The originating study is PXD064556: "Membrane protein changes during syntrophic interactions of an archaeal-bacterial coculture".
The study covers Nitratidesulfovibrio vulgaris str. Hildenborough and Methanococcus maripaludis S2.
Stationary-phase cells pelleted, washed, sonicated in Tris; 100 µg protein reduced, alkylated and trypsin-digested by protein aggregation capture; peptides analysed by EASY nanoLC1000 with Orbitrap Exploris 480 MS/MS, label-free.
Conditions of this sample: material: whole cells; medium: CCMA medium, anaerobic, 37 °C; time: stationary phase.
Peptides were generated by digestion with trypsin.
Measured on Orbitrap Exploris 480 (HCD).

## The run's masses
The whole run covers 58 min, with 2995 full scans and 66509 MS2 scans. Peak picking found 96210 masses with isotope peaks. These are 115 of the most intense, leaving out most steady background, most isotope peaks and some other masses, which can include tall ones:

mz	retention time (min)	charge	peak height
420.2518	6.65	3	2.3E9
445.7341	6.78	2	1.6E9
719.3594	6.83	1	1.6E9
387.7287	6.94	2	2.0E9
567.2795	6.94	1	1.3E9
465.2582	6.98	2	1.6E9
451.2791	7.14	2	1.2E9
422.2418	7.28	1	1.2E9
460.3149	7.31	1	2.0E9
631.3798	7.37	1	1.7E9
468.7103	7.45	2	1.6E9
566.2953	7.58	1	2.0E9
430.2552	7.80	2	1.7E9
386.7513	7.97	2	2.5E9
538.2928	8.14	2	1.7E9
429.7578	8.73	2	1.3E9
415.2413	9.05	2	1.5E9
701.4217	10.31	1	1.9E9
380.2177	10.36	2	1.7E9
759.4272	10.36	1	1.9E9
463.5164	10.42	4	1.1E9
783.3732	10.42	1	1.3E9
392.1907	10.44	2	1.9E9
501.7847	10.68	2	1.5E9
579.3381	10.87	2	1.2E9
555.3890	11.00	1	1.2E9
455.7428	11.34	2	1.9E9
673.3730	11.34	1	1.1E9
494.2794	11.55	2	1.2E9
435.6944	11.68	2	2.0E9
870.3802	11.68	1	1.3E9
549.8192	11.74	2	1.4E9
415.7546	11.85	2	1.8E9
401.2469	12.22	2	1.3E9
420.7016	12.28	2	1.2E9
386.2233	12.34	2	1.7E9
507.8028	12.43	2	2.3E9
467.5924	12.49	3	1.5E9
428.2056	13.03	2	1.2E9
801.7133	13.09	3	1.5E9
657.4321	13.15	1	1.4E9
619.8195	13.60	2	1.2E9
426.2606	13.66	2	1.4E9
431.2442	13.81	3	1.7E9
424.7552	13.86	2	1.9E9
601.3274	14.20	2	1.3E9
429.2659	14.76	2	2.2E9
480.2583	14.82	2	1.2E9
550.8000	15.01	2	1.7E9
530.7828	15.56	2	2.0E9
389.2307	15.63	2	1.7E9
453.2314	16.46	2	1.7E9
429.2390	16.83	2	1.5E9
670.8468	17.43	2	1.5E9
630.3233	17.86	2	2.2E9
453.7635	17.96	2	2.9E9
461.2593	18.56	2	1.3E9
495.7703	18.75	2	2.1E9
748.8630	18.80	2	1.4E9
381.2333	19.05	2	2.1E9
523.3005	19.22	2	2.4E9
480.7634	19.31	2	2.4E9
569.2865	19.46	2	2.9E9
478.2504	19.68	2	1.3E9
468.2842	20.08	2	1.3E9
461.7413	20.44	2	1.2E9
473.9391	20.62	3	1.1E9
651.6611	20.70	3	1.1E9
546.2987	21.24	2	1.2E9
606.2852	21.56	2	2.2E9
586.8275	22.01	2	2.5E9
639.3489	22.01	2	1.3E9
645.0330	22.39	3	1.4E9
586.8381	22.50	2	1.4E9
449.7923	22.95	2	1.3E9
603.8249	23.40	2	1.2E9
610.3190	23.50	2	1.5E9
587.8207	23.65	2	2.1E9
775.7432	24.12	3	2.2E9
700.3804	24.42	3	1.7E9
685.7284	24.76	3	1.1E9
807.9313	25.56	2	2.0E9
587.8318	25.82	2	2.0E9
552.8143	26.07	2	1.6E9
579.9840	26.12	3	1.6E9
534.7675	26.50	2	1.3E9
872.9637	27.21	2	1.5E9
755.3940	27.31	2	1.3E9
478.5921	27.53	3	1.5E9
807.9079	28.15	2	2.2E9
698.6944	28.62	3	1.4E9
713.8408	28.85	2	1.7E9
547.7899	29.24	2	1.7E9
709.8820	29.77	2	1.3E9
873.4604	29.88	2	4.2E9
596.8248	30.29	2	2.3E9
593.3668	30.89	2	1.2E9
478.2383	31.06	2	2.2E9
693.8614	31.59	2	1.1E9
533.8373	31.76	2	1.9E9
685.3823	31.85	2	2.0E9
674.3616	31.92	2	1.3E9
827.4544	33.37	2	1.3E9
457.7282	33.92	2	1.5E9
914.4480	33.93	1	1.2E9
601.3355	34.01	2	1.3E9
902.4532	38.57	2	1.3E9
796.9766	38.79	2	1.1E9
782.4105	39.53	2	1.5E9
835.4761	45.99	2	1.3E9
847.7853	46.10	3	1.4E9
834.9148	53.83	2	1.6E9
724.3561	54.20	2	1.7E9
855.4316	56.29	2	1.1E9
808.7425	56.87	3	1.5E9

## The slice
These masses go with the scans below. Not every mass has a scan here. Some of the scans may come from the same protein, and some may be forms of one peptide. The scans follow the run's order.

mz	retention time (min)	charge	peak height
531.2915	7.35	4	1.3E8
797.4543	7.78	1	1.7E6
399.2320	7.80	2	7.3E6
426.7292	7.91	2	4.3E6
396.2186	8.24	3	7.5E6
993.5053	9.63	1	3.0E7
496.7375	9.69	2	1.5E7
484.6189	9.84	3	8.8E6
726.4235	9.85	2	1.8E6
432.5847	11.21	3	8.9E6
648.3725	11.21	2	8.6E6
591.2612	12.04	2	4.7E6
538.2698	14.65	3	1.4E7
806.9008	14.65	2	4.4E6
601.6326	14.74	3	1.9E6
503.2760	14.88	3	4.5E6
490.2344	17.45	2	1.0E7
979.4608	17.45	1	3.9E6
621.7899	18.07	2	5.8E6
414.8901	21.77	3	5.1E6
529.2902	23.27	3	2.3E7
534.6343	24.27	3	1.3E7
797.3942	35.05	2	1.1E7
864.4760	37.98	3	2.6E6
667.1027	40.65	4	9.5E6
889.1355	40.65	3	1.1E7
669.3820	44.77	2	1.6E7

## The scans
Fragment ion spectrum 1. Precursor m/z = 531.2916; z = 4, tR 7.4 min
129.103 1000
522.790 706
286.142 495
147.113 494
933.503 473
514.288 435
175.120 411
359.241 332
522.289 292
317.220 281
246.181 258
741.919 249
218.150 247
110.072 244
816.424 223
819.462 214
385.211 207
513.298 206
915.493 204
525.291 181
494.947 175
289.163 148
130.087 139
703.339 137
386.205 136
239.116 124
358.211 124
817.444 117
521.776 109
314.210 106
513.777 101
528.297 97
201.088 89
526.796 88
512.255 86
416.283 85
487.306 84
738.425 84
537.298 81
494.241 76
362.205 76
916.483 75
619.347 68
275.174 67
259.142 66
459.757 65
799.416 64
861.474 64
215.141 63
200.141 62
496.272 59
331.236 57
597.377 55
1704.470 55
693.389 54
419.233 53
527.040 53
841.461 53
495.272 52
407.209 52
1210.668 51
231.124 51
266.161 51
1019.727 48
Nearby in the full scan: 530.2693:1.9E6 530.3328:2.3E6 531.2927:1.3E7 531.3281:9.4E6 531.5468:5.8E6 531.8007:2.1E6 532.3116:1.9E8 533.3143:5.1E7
Match: HTSVSKPAKHPDVALQHAAK
P(correct): 90%
Other possibilities: none
Source protein: Anaerobic Ribonucleoside-triphosphate reductase (nrdD, Q6M0P2, Methanococcus maripaludis)
What each peak is:
y1-H2O: 129.103
internal DVA: 286.142
y1: 147.113
y14++: 741.919
y2: 218.150
imm H: 110.072
y10++: 525.291
y14+++: 494.947
y1-NH3: 130.087
b2: 239.116
b10-H2O++: 528.297
precursor-H2O++++: 526.796
b5: 512.255
y7: 738.425
b10++: 537.298
b5-H2O: 494.241
b9-H2O++: 459.757
y2-H2O: 200.141
y13++: 693.389
precursor-NH3++++: 527.040
b4-H2O: 407.209

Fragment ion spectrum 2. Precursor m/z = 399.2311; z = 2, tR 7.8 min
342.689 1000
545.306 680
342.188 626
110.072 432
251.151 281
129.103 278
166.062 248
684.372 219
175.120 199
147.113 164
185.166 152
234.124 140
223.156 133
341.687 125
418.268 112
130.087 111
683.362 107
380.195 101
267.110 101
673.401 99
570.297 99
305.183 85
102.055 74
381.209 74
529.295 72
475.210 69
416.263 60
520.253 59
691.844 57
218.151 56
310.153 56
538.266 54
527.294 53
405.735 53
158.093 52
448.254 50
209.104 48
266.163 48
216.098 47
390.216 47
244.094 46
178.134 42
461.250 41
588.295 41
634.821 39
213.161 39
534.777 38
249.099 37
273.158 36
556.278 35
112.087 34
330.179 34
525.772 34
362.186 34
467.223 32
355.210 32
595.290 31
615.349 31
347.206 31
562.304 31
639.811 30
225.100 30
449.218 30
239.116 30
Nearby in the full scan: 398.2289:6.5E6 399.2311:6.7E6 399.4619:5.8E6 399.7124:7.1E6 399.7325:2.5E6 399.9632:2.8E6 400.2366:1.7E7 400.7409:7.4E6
Match: IHELSAK
P(correct): 99%
Other possibilities: none
Source protein: Anaerobic Ribonucleoside-triphosphate reductase (nrdD, Q6M0P2, Methanococcus maripaludis)
What each peak is:
y6++: 342.689
imm H: 110.072
b2: 251.151
y1-H2O: 129.103
y6: 684.372
y1: 147.113
a2: 223.156
y4: 418.268
y1-NH3: 130.087
b3: 380.195
y3: 305.183
imm E: 102.055
y5-H2O: 529.295
y2: 218.151
b3-H2O: 362.186
internal HELS: 467.223
b5-H2O: 562.304
Another precursor seems to contribute: LVNEAEEHKPTTAR, charge 4, m/z 399.46; its peaks: y1 175.120, b2 213.161, y3 347.206, y4 448.254, y5 545.306, y6 673.401

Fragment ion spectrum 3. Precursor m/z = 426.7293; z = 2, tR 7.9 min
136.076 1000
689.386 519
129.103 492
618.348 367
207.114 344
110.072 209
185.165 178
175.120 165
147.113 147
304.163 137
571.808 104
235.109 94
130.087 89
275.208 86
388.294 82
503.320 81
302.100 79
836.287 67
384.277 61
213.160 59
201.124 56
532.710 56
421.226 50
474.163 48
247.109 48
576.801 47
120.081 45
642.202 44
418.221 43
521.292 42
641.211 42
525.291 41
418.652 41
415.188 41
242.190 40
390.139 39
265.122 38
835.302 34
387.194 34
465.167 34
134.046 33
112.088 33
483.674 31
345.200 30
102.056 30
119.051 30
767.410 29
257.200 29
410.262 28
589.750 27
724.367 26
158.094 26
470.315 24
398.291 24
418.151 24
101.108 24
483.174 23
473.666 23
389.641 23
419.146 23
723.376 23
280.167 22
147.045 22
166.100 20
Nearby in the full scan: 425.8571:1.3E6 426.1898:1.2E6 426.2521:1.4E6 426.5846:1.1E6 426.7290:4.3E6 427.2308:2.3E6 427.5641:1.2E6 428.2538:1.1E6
Match: YADDLKK
P(correct): 99%
Other possibilities: none
Source protein: Anaerobic Ribonucleoside-triphosphate reductase (nrdD, Q6M0P2, Methanococcus maripaludis)
What each peak is:
imm Y: 136.076
y6: 689.386
y1-H2O: 129.103
y5: 618.348
a2: 207.114
y1: 147.113
b2: 235.109
y1-NH3: 130.087
y2: 275.208
y3: 388.294
y4: 503.320
internal ADD: 302.100
internal ADDL: 415.188
internal LK: 242.190
b4: 465.167
y6++: 345.200
y2-H2O: 257.200
imm K: 101.108

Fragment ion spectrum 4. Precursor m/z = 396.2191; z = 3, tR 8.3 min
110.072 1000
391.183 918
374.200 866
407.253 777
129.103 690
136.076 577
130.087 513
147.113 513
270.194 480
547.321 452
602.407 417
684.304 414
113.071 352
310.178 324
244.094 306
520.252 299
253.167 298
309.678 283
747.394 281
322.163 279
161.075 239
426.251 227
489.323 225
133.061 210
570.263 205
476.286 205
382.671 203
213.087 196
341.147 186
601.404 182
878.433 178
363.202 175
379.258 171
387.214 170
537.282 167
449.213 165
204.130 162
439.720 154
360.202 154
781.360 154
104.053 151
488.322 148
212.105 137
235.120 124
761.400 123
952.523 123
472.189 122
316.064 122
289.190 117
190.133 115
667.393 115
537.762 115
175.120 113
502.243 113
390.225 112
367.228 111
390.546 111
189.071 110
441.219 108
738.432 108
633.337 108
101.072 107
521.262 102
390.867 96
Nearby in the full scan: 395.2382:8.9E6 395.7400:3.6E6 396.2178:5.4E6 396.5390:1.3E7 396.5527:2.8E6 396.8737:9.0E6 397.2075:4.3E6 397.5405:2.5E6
Match: HPDVALQHAAK
P(correct): 99%
Other possibilities: none
Source protein: Anaerobic Ribonucleoside-triphosphate reductase (nrdD, Q6M0P2, Methanococcus maripaludis)
What each peak is:
imm H: 110.072
y1-H2O: 129.103
y1-NH3: 130.087
y1: 147.113
b5: 520.252
y4: 426.251
y5-NH3: 537.282
b4: 449.213
b2: 235.120
b7: 761.400
y9: 952.523
y3: 289.190
y6: 667.393
b5-H2O: 502.243
precursor-NH3+++: 390.546
b8-NH3++: 441.219
y7: 738.432
b6: 633.337
imm Q: 101.072
Another precursor seems to contribute: IRHPNEMYK, charge 3, m/z 396.54; its peaks: b2 270.194, y2 310.178, b3 407.253, y4 570.263, y5 684.304, b6 747.394, y6 781.360, b7 878.433

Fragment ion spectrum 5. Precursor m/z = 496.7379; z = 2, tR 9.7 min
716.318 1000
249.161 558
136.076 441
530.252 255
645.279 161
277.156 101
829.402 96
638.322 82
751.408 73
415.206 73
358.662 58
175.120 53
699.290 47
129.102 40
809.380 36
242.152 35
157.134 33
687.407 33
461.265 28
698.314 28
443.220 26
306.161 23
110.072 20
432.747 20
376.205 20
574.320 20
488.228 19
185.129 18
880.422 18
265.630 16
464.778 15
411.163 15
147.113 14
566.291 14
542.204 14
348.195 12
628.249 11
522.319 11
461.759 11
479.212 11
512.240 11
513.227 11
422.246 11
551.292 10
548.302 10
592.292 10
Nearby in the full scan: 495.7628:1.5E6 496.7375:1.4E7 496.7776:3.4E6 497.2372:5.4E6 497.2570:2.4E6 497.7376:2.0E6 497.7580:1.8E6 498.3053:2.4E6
Match: YIADSHMR
P(correct): 99%
Other possibilities: none
Source protein: Anaerobic Ribonucleoside-triphosphate reductase (nrdD, Q6M0P2, Methanococcus maripaludis)
What each peak is:
y6: 716.318
a2: 249.161
imm Y: 136.076
y4: 530.252
y5: 645.279
b2: 277.156
y7: 829.402
y7++: 415.206
y6++: 358.662
y1: 175.120
y6-NH3: 699.290
internal IA-CO: 157.134
y6-H2O: 698.314
y3: 443.220
y2: 306.161
imm H: 110.072
precursor-NH3++: 488.228
internal IA: 185.129
y4++: 265.630
internal ADSH: 411.163
b3: 348.195
y5-NH3: 628.249
y4-H2O: 512.240
y4-NH3: 513.227
Another precursor seems to contribute: AGILSEM[Oxidation]KK, charge 2, m/z 496.78; its peaks: y1 147.113, b3 242.152, y3 422.246, y4 551.292, y5 638.322, y6 751.408

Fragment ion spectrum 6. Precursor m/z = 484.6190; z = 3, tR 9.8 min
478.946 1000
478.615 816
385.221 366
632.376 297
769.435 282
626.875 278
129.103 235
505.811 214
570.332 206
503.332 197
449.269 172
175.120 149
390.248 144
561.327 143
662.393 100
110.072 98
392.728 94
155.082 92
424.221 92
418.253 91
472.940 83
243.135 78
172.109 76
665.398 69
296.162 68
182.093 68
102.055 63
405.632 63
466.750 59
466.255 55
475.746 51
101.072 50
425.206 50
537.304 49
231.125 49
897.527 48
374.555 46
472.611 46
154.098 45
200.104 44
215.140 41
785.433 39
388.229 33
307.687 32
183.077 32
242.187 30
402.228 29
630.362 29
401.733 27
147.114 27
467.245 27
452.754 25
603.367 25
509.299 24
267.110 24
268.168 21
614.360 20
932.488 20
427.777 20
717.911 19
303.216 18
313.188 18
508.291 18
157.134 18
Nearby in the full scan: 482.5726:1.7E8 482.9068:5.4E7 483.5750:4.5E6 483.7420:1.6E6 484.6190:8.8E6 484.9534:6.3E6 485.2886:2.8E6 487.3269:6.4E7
Match: QALEIKHEISKR
P(correct): 99%
Other possibilities: none
Source protein: Anaerobic Ribonucleoside-triphosphate reductase (nrdD, Q6M0P2, Methanococcus maripaludis)
What each peak is:
precursor-NH3+++: 478.946
precursor-H2O+++: 478.615
y6++: 385.221
y5: 632.376
y6: 769.435
y10++: 626.875
y8++: 505.811
y9++: 570.332
y4: 503.332
y7++: 449.269
y1: 175.120
y3: 390.248
y9-H2O++: 561.327
y11++: 662.393
imm H: 110.072
b4-H2O: 424.221
y10+++: 418.253
internal LE: 243.135
a2: 172.109
b6-H2O: 665.398
b3-NH3: 296.162
b2-H2O: 182.093
imm E: 102.055
b8-NH3++: 466.750
b8-H2O++: 466.255
a1: 101.072
b4-NH3: 425.206
b5-H2O: 537.304
y7: 897.527
b2: 200.104
internal LE-CO: 215.140
y5-H2O++: 307.687
b2-NH3: 183.077
internal IK: 242.187
b7-NH3++: 402.228
b11-H2O++: 630.362
b7-H2O++: 401.733
internal HE: 267.110
y5-H2O: 614.360
b8-NH3: 932.488
y2: 303.216
b3: 313.188
internal EIKH: 508.291

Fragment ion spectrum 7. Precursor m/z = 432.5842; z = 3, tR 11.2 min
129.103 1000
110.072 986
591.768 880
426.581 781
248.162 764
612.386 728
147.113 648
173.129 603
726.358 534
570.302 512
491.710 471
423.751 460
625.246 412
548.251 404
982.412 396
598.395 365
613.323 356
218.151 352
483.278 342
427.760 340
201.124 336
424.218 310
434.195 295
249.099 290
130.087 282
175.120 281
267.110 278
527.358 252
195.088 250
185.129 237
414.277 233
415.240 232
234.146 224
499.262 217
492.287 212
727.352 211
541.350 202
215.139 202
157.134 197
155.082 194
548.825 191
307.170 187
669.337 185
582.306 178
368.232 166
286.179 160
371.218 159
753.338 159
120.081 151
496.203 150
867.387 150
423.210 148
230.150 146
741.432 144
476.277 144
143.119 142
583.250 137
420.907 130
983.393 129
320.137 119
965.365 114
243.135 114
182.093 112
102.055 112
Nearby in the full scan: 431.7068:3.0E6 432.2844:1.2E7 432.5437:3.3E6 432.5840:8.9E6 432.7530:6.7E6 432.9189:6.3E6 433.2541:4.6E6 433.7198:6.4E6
Compared with scan 6, the neutral mass is about 156.10 Da lighter. Moved by the same mass, divided by the ion's charge: scan 6's y2 to 147.113 (y1 here), y3 to 234.146 (y2 here), y5 to 476.277 (y4 here), y6++ to 307.170 (y5++ here), y7 to 741.432 (y6 here).
Match: QALEIKHEISK
P(correct): 99%
Other possibilities: none
Source protein: Anaerobic Ribonucleoside-triphosphate reductase (nrdD, Q6M0P2, Methanococcus maripaludis)
What each peak is:
y1-H2O: 129.103
imm H: 110.072
precursor-H2O+++: 426.581
y1: 147.113
y8-H2O++: 483.278
y7++: 427.760
b4-H2O: 424.218
y1-NH3: 130.087
y2: 234.146
y8++: 492.287
y9++: 548.825
y5++: 307.170
y6++: 371.218
y6: 741.432
y4: 476.277
b2-H2O: 182.093
imm E: 102.055

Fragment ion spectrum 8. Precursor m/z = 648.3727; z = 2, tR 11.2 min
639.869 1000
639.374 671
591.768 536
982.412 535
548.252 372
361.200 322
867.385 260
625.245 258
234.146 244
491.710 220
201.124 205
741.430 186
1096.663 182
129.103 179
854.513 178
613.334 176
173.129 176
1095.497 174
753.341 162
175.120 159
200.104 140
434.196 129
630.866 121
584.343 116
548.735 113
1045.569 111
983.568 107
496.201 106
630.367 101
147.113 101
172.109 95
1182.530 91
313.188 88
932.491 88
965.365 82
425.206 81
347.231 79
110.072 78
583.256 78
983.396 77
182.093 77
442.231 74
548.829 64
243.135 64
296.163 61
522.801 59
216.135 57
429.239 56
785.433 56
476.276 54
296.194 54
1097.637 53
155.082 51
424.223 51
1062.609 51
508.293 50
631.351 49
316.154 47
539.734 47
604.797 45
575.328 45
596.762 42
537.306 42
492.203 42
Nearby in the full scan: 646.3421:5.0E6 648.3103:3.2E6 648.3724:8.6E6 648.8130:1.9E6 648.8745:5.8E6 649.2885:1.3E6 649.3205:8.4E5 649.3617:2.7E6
Same neutral mass as scan 7, in a different charge state and at about the same time. Recurring here: that scan's y1, y2, y4, y6 and y9++.
Match: QALEIKHEISK
P(correct): 99%
Other possibilities: none
Source protein: Anaerobic Ribonucleoside-triphosphate reductase (nrdD, Q6M0P2, Methanococcus maripaludis)
What each peak is:
precursor-NH3++: 639.869
precursor-H2O++: 639.374
y2: 234.146
internal IS: 201.124
y6: 741.430
y9: 1096.663
y1-H2O: 129.103
y7: 854.513
y5: 613.334
internal IS-CO: 173.129
b2: 200.104
y10++: 584.343
b9-NH3: 1045.569
y8: 983.568
y1: 147.113
a2: 172.109
b3: 313.188
b8-NH3: 932.491
b4-NH3: 425.206
y3: 347.231
imm H: 110.072
b2-H2O: 182.093
b4: 442.231
y9++: 548.829
internal LE: 243.135
b3-NH3: 296.163
b9-H2O++: 522.801
y2-H2O: 216.135
y4: 476.276
b4-H2O: 424.223
b9: 1062.609
internal EIKH: 508.293
b10++: 575.328
b5-H2O: 537.306

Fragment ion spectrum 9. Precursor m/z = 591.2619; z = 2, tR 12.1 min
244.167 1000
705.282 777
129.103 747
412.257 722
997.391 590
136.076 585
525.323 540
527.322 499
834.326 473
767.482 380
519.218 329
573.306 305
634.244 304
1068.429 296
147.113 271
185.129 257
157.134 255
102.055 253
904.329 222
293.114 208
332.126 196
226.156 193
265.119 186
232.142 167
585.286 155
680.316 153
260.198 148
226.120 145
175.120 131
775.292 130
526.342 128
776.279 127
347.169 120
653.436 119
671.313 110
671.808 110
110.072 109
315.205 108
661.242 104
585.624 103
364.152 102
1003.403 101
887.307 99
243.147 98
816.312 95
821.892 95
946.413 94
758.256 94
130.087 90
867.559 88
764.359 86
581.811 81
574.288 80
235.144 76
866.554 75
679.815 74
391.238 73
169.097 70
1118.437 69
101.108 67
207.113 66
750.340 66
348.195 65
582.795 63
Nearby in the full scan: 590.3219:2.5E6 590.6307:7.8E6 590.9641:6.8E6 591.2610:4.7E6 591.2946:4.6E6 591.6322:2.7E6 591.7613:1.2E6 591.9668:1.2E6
Match: IAYEADGDDGR
P(correct): 99%
Other possibilities: none
Source protein: Anaerobic Ribonucleoside-triphosphate reductase (nrdD, Q6M0P2, Methanococcus maripaludis)
What each peak is:
y7: 705.282
y9: 997.391
imm Y: 136.076
y8: 834.326
y5: 519.218
y6: 634.244
y10: 1068.429
b2: 185.129
a2: 157.134
imm E: 102.055
y2: 232.142
y1: 175.120
y3: 347.169
internal AYE: 364.152
y8-H2O: 816.312
b3: 348.195

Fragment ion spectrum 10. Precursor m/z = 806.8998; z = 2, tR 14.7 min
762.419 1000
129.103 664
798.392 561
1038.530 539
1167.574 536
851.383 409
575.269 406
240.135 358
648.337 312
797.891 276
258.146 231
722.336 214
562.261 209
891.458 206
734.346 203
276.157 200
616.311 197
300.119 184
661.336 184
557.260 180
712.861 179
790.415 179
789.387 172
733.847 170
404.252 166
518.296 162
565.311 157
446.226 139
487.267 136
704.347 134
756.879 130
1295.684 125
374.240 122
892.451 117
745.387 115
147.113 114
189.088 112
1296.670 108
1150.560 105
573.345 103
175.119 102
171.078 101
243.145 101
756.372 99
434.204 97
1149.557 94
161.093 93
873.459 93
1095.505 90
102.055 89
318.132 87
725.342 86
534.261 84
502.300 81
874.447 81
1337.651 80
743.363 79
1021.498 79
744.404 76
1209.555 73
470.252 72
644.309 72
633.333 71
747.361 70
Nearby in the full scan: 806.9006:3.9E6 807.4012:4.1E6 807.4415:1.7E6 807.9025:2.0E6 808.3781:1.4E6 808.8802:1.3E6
Match: TSEKEFEPFNKEK
P(correct): 99%
Other possibilities: none
Source protein: Anaerobic Ribonucleoside-triphosphate reductase (nrdD, Q6M0P2, Methanococcus maripaludis)
What each peak is:
y6: 762.419
y1-H2O: 129.103
precursor-NH3++: 798.392
y8: 1038.530
y9: 1167.574
b7: 851.383
b5: 575.269
y10++: 648.337
precursor-H2O++: 797.891
y2-H2O: 258.146
b6: 722.336
y7: 891.458
b12++ isotope: 734.346
y2: 276.157
internal PFNKE: 616.311
b3-H2O: 300.119
b5-H2O: 557.260
y11++: 712.861
b12++: 733.847
y3: 404.252
y4: 518.296
b4: 446.226
internal PFNK: 487.267
y11-NH3++: 704.347
y12++ isotope: 756.879
y6-NH3: 745.387
y1: 147.113
b2: 189.088
y9-H2O isotope: 1150.560
b2-H2O: 171.078
internal NK: 243.145
y12++: 756.372
y9-H2O: 1149.557
a2: 161.093
y7-H2O: 873.459
b9: 1095.505
imm E: 102.055
b3: 318.132
internal EKEF: 534.261
b11: 1337.651
y8-NH3: 1021.498
y6-H2O: 744.404
b10: 1209.555

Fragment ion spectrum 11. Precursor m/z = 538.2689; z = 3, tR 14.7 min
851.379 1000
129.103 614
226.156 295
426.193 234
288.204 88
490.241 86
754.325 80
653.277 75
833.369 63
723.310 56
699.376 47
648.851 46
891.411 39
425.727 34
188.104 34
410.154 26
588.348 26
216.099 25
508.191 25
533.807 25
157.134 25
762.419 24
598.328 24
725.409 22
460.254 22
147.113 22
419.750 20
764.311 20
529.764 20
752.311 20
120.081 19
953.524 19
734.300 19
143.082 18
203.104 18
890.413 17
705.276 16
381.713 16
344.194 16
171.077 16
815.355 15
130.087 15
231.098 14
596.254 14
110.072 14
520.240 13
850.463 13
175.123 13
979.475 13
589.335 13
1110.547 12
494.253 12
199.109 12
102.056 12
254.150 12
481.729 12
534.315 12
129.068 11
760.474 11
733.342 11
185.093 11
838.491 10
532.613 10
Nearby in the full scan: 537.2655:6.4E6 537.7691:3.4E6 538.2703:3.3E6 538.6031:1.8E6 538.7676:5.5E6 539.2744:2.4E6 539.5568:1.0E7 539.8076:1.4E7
The same neutral mass as scan 10, in a different charge state and at about the same time. Recurring here: that scan's b7, y1 and y6.
Match: TSEKEFEPFNKEK
P(correct): 60%
Other possibilities: none
Source protein: Anaerobic Ribonucleoside-triphosphate reductase (nrdD, Q6M0P2, Methanococcus maripaludis), if the peptide is right
What each peak is:
b7: 851.379
y1-H2O: 129.103
b7++: 426.193
b7-H2O: 833.369
y6: 762.419
y1: 147.113
imm F: 120.081
y6++: 381.713
b2-H2O: 171.077
y1-NH3: 130.087
imm E: 102.056
Another precursor seems to contribute: NTTTEIDLHKGDLR, charge 3, m/z 538.29; its peaks: b2 216.099, y2 288.204, y4 460.254, y5 588.348, y6 725.409, y7 838.491, y8 953.524

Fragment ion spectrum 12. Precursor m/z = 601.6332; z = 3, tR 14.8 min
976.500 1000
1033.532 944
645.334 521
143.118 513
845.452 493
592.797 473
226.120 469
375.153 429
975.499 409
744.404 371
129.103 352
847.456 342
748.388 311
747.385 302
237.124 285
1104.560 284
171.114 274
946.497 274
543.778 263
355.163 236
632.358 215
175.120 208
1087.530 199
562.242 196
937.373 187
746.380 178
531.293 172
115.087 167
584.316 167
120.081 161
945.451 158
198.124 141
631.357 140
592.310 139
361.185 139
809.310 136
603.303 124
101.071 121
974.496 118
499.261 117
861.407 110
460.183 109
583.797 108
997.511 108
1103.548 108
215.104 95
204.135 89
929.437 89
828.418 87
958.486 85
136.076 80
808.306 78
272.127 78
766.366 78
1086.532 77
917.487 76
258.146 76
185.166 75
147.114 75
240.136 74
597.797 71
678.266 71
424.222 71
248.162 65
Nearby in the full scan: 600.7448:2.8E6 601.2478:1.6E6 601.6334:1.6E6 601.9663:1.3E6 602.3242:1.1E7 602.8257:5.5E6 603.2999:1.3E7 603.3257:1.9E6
Match: FAKFDHKYYPEETK
P(correct): 90%
Other possibilities: none
Source protein: Anaerobic Ribonucleoside-triphosphate reductase (nrdD, Q6M0P2, Methanococcus maripaludis)
What each peak is:
y1-H2O: 129.103
imm F: 120.081
y5: 603.303
y7: 929.437
y13++: 828.418
imm Y: 136.076
y6: 766.366
y1: 147.114
y9++: 597.797
y2: 248.162
Another precursor seems to contribute: AVSTTVNGIGER, charge 2, m/z 602.33; its peaks: b2 171.114, y1 175.120, b3 258.146, y3 361.185, y5 531.293, y6 645.334, y7 744.404, y8 845.452, y9 946.497, y10 1033.532

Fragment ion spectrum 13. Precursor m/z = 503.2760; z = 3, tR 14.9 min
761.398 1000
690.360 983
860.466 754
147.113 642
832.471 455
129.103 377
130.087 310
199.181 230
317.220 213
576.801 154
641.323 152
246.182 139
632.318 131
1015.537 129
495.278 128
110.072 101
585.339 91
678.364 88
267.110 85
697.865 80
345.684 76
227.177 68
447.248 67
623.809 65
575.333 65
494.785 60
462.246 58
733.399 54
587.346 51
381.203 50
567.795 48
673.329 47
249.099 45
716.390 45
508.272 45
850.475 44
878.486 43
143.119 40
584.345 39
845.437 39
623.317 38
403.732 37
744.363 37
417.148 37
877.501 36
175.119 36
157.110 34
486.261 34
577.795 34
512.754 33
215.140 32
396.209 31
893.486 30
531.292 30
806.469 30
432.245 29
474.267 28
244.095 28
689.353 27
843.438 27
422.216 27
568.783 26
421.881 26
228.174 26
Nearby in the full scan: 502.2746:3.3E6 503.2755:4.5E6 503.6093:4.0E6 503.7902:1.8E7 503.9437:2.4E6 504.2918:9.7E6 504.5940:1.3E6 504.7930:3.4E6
Match: LIEHGLEEFRHK
P(correct): 99%
Other possibilities: none
Source protein: Anaerobic Ribonucleoside-triphosphate reductase (nrdD, Q6M0P2, Methanococcus maripaludis)
What each peak is:
y1: 147.113
y1-H2O: 129.103
y1-NH3: 130.087
a2: 199.181
y9++: 576.801
y10++: 641.323
y10-H2O++: 632.318
y8: 1015.537
imm H: 110.072
y11++: 697.865
b2: 227.177
y4: 587.346
y9-H2O++: 567.795
y5: 716.390
y8++: 508.272
y6: 845.437
y11-NH3++: 689.353
Another precursor seems to contribute: RFGTIDAVK, charge 2, m/z 503.79; its peaks: y2 246.182, y3 317.220, y4 432.245, b4 462.246, b5 575.333, b6 690.360, b7 761.398, y8 850.475, b8 860.466

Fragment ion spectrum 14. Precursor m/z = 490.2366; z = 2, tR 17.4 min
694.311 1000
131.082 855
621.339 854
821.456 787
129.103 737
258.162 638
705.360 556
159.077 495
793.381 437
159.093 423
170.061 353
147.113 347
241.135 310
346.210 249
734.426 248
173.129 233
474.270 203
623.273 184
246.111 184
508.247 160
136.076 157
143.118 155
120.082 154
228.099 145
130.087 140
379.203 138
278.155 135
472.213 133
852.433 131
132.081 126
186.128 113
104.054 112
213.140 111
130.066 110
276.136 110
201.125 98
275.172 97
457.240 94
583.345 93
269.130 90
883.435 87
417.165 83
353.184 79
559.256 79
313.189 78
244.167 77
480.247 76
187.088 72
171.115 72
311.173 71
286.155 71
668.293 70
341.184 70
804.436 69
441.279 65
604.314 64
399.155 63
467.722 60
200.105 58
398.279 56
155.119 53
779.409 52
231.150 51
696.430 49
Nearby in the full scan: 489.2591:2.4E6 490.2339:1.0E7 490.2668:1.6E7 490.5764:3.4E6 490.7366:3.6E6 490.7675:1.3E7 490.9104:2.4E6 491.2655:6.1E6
Match: WVADETMK
P(correct): 99%
Other possibilities: none
Source protein: Anaerobic Ribonucleoside-triphosphate reductase (nrdD, Q6M0P2, Methanococcus maripaludis)
What each peak is:
y6: 694.311
y1-H2O: 129.103
a2: 258.162
y7: 793.381
imm W: 159.093
y1: 147.113
y5: 623.273
y4-NH3++: 246.111
y4: 508.247
y1-NH3: 130.087
y3: 379.203
y2: 278.155
imm M: 104.054
internal ADET: 417.165
b2: 286.155
Another precursor seems to contribute: SASLFQAQK, charge 2, m/z 490.27; its peaks: b2 159.077, y2 275.172, y3 346.210, y4 474.270, y5 621.339, b7 705.360, y6 734.426, y7 821.456

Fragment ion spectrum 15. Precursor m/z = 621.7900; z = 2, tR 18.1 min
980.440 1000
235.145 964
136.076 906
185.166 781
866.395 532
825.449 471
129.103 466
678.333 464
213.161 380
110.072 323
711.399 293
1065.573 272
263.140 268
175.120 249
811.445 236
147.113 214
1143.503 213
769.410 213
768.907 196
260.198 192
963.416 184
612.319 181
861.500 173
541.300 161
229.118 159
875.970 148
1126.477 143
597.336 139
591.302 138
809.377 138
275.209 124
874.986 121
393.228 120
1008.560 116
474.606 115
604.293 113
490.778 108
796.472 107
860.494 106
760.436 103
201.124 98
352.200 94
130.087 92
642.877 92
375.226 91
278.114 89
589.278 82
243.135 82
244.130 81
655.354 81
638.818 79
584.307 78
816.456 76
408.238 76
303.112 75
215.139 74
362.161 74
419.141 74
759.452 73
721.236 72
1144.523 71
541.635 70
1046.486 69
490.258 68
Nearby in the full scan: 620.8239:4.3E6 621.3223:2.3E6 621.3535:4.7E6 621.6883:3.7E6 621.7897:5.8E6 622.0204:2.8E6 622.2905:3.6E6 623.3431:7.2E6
Match: VYNGMSTDDLK
P(correct): 99%
Other possibilities: none
Source protein: Anaerobic Ribonucleoside-triphosphate reductase (nrdD, Q6M0P2, Methanococcus maripaludis)
What each peak is:
y9: 980.440
a2: 235.145
imm Y: 136.076
y8: 866.395
y1-H2O: 129.103
y6: 678.333
b2: 263.140
y1: 147.113
y10: 1143.503
y2: 260.198
y9-NH3: 963.416
internal DL: 229.118
y10-NH3: 1126.477
y5: 591.302
y7: 809.377
internal DL-CO: 201.124
y1-NH3: 130.087
y3: 375.226
internal YN: 278.114
internal NGM: 303.112
internal STDD: 419.141
y4: 490.258

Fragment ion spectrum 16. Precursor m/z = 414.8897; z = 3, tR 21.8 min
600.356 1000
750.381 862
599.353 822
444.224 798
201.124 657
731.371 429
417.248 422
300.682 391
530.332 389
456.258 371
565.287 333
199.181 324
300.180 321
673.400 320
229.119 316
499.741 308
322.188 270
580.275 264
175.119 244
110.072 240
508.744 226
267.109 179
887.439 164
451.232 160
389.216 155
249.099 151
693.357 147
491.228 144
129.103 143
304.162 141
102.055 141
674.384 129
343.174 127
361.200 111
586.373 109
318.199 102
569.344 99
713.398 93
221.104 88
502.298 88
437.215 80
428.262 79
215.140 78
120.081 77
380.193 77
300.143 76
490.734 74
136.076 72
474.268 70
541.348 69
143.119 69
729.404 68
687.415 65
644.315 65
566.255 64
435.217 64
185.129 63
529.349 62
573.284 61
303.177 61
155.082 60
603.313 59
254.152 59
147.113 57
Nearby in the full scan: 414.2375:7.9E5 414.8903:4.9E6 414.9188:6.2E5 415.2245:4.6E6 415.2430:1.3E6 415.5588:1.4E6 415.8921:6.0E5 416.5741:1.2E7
Compared with scan 13, this peptide measures about 265.16 Da lighter. Shifted by that mass, divided by the ion's charge: scan 13's y4 to 322.188 (y2 here), y5 to 451.232 (y3 here), y6 to 580.275 (y4 here), y8 to 750.381 (y6 here), y9++ to 444.224 (y7++ here).
Match: LIEHGLEEFR
P(correct): 99%
Other possibilities: none
Source protein: Anaerobic Ribonucleoside-triphosphate reductase (nrdD, Q6M0P2, Methanococcus maripaludis)
What each peak is:
y6: 750.381
y7++: 444.224
y9++: 565.287
a2: 199.181
y8-H2O++: 499.741
y2: 322.188
y4: 580.275
y1: 175.119
imm H: 110.072
y8++: 508.744
y7: 887.439
y3: 451.232
y5: 693.357
imm E: 102.055
internal IEHG: 437.215
imm F: 120.081
internal IEH: 380.193
y7-H2O++: 435.217
Another precursor seems to contribute: RGEIISGIIQR, charge 3, m/z 414.58; its peaks: y2 303.177, b3 343.174, b4 456.258, y4 529.349, b5 569.344, y5 586.373, y6 673.400, b7 713.398

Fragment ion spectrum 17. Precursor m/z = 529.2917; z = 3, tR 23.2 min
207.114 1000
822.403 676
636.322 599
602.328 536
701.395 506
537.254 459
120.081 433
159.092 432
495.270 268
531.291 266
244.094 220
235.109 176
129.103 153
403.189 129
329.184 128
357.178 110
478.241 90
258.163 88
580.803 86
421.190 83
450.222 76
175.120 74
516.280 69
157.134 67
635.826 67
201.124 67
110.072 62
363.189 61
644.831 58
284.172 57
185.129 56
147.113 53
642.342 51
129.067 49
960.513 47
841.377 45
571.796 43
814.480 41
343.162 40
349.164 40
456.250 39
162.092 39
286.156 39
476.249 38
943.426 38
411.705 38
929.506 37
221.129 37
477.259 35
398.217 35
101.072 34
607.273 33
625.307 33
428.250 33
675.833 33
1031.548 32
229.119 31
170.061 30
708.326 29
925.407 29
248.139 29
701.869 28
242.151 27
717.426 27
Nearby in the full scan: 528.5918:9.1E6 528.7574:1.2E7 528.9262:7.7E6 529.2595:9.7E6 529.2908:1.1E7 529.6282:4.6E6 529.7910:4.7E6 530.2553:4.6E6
Match: ALIQEAGADLKTAER
P(correct): 99%
Other possibilities: none
Source protein: Anaerobic Ribonucleoside-triphosphate reductase (nrdD, Q6M0P2, Methanococcus maripaludis)
What each peak is:
y12-NH3++: 636.322
y11++: 580.803
y1: 175.120
y10++: 516.280
a2: 157.134
y12-H2O++: 635.826
y12++: 644.831
b2: 185.129
y9: 960.513
y11-H2O++: 571.796
y2-H2O: 286.156
y4: 476.249
imm Q: 101.072
y10: 1031.548
y6: 717.426
Another precursor seems to contribute: SFKDFTDTFPNHK, charge 3, m/z 528.59; its peaks: y1 147.113, b2 235.109, y2 284.172, y3 398.217, y4 495.270, y5 642.342, b7 841.377

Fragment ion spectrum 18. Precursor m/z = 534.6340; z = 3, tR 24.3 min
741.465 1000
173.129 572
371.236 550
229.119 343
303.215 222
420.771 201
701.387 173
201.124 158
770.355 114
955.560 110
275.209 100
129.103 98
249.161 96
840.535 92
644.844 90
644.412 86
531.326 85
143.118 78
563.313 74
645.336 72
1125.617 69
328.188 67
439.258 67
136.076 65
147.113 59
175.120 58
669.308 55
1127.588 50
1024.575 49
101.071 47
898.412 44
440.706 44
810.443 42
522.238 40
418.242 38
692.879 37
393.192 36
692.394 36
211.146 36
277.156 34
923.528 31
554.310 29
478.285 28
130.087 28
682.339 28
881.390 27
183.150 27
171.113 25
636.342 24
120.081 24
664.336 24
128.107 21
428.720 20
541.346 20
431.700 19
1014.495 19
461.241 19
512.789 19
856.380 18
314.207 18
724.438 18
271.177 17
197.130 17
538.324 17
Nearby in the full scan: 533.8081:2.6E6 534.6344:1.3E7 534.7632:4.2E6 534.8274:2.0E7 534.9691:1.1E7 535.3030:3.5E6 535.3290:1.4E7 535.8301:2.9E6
Match: SILYTTLKEYDKK
P(correct): 99%
Other possibilities: none
Source protein: Anaerobic Ribonucleoside-triphosphate reductase (nrdD, Q6M0P2, Methanococcus maripaludis)
What each peak is:
a2: 173.129
y11++: 701.387
b2: 201.124
y2: 275.209
y1-H2O: 129.103
y10++: 644.844
y9++: 563.313
y9: 1125.617
imm Y: 136.076
y1: 147.113
y8: 1024.575
y6: 810.443
y11-NH3++: 692.879
y4++: 277.156
y7: 923.528
y9-H2O++: 554.310
y1-NH3: 130.087
y5: 682.339
y10-NH3++: 636.342
b11++: 664.336
y8++: 512.789
b3: 314.207
Another precursor seems to contribute: IDVPLIDKR, charge 2, m/z 534.83; its peaks: y1 175.120, b2 229.119, y2 303.215, b3 328.188, y3 418.242, y4 531.326, b5 538.324, y5 644.412, y6 741.465, y7 840.535, y8 955.560

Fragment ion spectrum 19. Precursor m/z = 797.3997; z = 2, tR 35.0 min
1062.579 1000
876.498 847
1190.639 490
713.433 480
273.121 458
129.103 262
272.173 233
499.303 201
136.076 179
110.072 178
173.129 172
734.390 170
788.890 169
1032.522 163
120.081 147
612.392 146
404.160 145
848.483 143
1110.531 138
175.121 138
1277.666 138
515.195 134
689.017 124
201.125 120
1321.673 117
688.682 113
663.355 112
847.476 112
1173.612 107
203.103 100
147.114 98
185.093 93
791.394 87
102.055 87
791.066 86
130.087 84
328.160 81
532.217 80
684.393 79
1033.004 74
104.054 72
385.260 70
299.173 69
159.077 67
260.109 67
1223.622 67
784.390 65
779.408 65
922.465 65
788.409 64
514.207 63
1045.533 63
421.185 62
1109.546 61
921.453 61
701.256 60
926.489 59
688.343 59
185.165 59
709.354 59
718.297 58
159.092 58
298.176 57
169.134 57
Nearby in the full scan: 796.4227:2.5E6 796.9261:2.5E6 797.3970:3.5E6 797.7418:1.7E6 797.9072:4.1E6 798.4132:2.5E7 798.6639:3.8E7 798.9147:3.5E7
Match: TGNMQWYTINLPR
P(correct): 50%
Other possibilities: TGNMQWYTLNLPR (confidence 50%)
Source protein: Anaerobic Ribonucleoside-triphosphate reductase (nrdD, Q6M0P2, Methanococcus maripaludis)
What each peak is for the first candidate:
y8: 1062.579
y7: 876.498
y9: 1190.639
y6: 713.433
b3: 273.121
y2: 272.173
y4: 499.303
imm Y: 136.076
precursor-NH3++: 788.890
y5: 612.392
b4: 404.160
y1: 175.121
b5-NH3: 515.195
y10: 1321.673
y9-NH3: 1173.612
b5: 532.217
imm M: 104.054
y3: 385.260
b2: 159.077
internal MQ: 260.109
b5-H2O: 514.207
y8-NH3: 1045.533
y11-H2O++: 709.354
b6: 718.297
imm W: 159.092

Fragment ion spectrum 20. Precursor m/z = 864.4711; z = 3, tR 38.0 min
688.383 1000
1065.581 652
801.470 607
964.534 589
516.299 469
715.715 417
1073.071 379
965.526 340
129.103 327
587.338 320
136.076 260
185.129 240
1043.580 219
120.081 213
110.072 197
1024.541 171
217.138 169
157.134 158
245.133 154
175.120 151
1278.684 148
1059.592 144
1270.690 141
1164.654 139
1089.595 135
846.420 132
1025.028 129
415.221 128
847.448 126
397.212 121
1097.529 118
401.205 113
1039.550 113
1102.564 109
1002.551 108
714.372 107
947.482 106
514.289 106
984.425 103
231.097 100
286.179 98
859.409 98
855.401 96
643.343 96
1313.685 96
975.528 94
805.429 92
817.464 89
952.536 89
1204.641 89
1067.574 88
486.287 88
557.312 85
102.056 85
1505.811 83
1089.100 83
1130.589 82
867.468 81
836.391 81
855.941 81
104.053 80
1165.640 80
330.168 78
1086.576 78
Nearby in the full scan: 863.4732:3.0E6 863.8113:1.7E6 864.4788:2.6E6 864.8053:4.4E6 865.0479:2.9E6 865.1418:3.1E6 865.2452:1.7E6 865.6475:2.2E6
Match: IATEVESEVKNLNVTYLTAPMIR
P(correct): 99%
Other possibilities: none
Source protein: Anaerobic Ribonucleoside-triphosphate reductase (nrdD, Q6M0P2, Methanococcus maripaludis)
What each peak is:
y6: 688.383
y9: 1065.581
y7: 801.470
y8: 964.534
y4: 516.299
y5: 587.338
imm Y: 136.076
b2: 185.129
internal MI-CO: 217.138
a2: 157.134
internal MI: 245.133
y1: 175.120
y11: 1278.684
y10: 1164.654
y19++ isotope: 1089.595
b4: 415.221
b4-H2O: 397.212
internal ATEV: 401.205
y18++: 1039.550
b13++: 714.372
b5: 514.289
internal TE: 231.097
b3: 286.179
b8: 859.409
b6: 643.343
b12: 1313.685
b15-H2O++: 805.429
y14++: 817.464
imm E: 102.056
y13: 1505.811
y19++: 1089.100
imm M: 104.053
internal TEV: 330.168
b10: 1086.576

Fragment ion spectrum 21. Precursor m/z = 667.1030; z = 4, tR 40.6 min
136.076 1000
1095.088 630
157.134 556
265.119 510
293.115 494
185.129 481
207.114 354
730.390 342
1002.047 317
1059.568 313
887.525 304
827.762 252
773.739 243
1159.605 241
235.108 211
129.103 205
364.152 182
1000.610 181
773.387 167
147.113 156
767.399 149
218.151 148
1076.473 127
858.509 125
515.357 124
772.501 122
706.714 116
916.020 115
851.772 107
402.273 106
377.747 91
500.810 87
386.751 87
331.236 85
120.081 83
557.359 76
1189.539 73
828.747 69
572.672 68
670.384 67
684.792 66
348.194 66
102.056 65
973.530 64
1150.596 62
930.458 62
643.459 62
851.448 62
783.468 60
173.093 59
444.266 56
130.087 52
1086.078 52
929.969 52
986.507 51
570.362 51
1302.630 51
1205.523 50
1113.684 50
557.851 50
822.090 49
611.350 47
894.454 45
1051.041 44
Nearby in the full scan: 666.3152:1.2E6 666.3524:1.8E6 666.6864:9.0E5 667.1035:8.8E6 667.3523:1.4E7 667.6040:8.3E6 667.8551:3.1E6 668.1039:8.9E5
Match: IAYEADGDDGRLFEILDEKLAIAK
P(correct): 99%
Other possibilities: none
Source protein: Anaerobic Ribonucleoside-triphosphate reductase (nrdD, Q6M0P2, Methanococcus maripaludis)
What each peak is:
imm Y: 136.076
y20++: 1095.088
a2: 157.134
internal YE-CO: 265.119
internal YE: 293.115
b2: 185.129
internal AY-CO: 207.114
y20+++: 730.390
y18++: 1002.047
y19++: 1059.568
y8: 887.525
y22+++: 827.762
y21++: 1159.605
internal AY: 235.108
y1-H2O: 129.103
internal AYE: 364.152
y9: 1000.610
y1: 147.113
y2: 218.151
y15++: 858.509
y5: 515.357
y7: 772.501
y19+++: 706.714
y16++: 916.020
y4: 402.273
y7-H2O++: 377.747
y9++: 500.810
y7++: 386.751
y3: 331.236
imm F: 120.081
y10++: 557.359
y15+++: 572.672
b3: 348.194
imm E: 102.056
y17++: 973.530
y21-H2O++: 1150.596
y6: 643.459
y23+++: 851.448
y8++: 444.266
y1-NH3: 130.087
y20-H2O++: 1086.078
y10: 1113.684
y19-NH3++: 1051.041

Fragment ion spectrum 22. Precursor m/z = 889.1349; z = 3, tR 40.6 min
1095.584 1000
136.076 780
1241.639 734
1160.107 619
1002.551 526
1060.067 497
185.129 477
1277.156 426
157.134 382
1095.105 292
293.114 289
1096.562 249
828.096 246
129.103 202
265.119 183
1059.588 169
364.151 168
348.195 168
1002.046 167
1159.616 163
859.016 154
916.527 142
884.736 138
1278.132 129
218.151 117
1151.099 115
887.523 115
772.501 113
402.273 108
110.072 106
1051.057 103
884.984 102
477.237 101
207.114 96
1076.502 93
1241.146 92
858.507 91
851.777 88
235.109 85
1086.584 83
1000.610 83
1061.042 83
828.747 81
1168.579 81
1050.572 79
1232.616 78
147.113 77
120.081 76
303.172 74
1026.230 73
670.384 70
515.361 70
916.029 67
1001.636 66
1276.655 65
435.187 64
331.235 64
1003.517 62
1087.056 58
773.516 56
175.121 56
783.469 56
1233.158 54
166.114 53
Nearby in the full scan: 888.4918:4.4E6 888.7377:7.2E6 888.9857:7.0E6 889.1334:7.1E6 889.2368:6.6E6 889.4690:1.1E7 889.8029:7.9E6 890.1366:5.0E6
Same neutral mass as scan 21, in a different charge state and at about the same time. Shared peaks include scan 21's y5, y7, y8, y9, y15++, y16++, y18++ and y21++.
Match: IAYEADGDDGRLFEILDEKLAIAK
P(correct): 99%
Other possibilities: none
Source protein: Anaerobic Ribonucleoside-triphosphate reductase (nrdD, Q6M0P2, Methanococcus maripaludis)
What each peak is:
imm Y: 136.076
b2: 185.129
a2: 157.134
y1-H2O: 129.103
internal AYE: 364.151
b3: 348.195
y18++: 1002.046
y21++: 1159.616
y15++ isotope: 859.016
y16++ isotope: 916.527
y2: 218.151
y21-NH3++: 1151.099
y8: 887.523
y7: 772.501
y4: 402.273
y19-NH3++: 1051.057
b4: 477.237
y22++: 1241.146
y15++: 858.507
y20-NH3++: 1086.584
y9: 1000.610
y19-H2O++: 1050.572
y22-NH3++: 1232.616
y1: 147.113
imm F: 120.081
y5: 515.361
y16++: 916.029
y23++: 1276.655
internal AYEA: 435.187
y3: 331.235

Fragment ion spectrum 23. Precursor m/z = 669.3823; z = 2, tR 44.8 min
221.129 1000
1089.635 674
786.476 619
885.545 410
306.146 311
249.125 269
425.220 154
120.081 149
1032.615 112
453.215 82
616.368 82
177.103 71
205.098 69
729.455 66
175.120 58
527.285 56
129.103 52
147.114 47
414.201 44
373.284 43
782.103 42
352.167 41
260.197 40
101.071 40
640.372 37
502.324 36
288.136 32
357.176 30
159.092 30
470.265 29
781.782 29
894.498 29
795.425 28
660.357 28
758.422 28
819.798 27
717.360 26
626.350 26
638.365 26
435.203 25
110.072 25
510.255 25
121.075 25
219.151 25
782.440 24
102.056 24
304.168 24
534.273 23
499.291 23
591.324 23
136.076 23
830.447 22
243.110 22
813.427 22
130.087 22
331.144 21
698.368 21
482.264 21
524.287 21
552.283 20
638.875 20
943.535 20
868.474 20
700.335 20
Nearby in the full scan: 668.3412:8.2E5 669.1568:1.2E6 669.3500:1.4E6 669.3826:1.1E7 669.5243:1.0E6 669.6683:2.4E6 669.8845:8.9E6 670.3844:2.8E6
Match: TFGFVGLNELLK
P(correct): 99%
Other possibilities: none
Source protein: Anaerobic Ribonucleoside-triphosphate reductase (nrdD, Q6M0P2, Methanococcus maripaludis)
What each peak is:
a2: 221.129
y10: 1089.635
y7: 786.476
y8: 885.545
b3: 306.146
b2: 249.125
a4: 425.220
imm F: 120.081
y9: 1032.615
b4: 453.215
y5: 616.368
internal FG-CO: 177.103
internal FG: 205.098
y6: 729.455
y1-H2O: 129.103
y1: 147.114
internal GLNE: 414.201
y3: 373.284
internal FGF: 352.167
y2: 260.197
y4: 502.324
b3-H2O: 288.136
internal LNE: 357.176
internal LNEL: 470.265
b4-H2O: 435.203
imm E: 102.056
internal GFV: 304.168
b5-H2O: 534.273
y1-NH3: 130.087
a5: 524.287
b5: 552.283

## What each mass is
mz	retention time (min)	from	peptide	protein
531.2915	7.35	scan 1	HTSVSKPAKHPDVALQHAAK	nrdD
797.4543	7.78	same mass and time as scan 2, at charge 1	IHELSAK	nrdD
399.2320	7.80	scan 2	IHELSAK	nrdD
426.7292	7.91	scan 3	YADDLKK	nrdD
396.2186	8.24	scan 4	HPDVALQHAAK	nrdD
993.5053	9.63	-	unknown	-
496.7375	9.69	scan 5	YIADSHMR	nrdD
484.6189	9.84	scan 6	QALEIKHEISKR	nrdD
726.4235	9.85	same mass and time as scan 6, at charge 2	QALEIKHEISKR	nrdD
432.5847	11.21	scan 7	QALEIKHEISK	nrdD
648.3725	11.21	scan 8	QALEIKHEISK	nrdD
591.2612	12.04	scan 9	IAYEADGDDGR	nrdD
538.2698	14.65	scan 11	TSEKEFEPFNKEK (uncertain)	nrdD, if the peptide is right
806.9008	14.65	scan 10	TSEKEFEPFNKEK	nrdD
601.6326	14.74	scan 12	FAKFDHKYYPEETK	nrdD
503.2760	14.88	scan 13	LIEHGLEEFRHK	nrdD
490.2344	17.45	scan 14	WVADETMK	nrdD
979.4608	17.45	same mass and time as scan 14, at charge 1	WVADETMK	nrdD
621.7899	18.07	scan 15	VYNGMSTDDLK	nrdD
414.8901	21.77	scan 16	LIEHGLEEFR	nrdD
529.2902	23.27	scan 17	ALIQEAGADLKTAER	nrdD
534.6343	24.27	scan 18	SILYTTLKEYDKK	nrdD
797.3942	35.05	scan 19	TGNMQWYTINLPR (I or L uncertain)	nrdD
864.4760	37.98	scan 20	IATEVESEVKNLNVTYLTAPMIR	nrdD
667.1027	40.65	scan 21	IAYEADGDDGRLFEILDEKLAIAK	nrdD
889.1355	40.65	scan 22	IAYEADGDDGRLFEILDEKLAIAK	nrdD
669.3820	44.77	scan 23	TFGFVGLNELLK	nrdD

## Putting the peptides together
- Scans 1, 2, 3, 4, 5, 6, 7, 8, 9, 10, 12, 13, 14, 15, 16, 17, 18, 19, 20, 21, 22 and 23: 20 peptides of Anaerobic Ribonucleoside-triphosphate reductase (nrdD, Q6M0P2, Methanococcus maripaludis). These scans cover residues 54-77, 96-108, 112-149, 156-167, 202-209, 220-227, 265-284, 423-429, 471-519, 548-559, 586-592 and 612-625 of its 770 residues. Scan 11 may belong here too.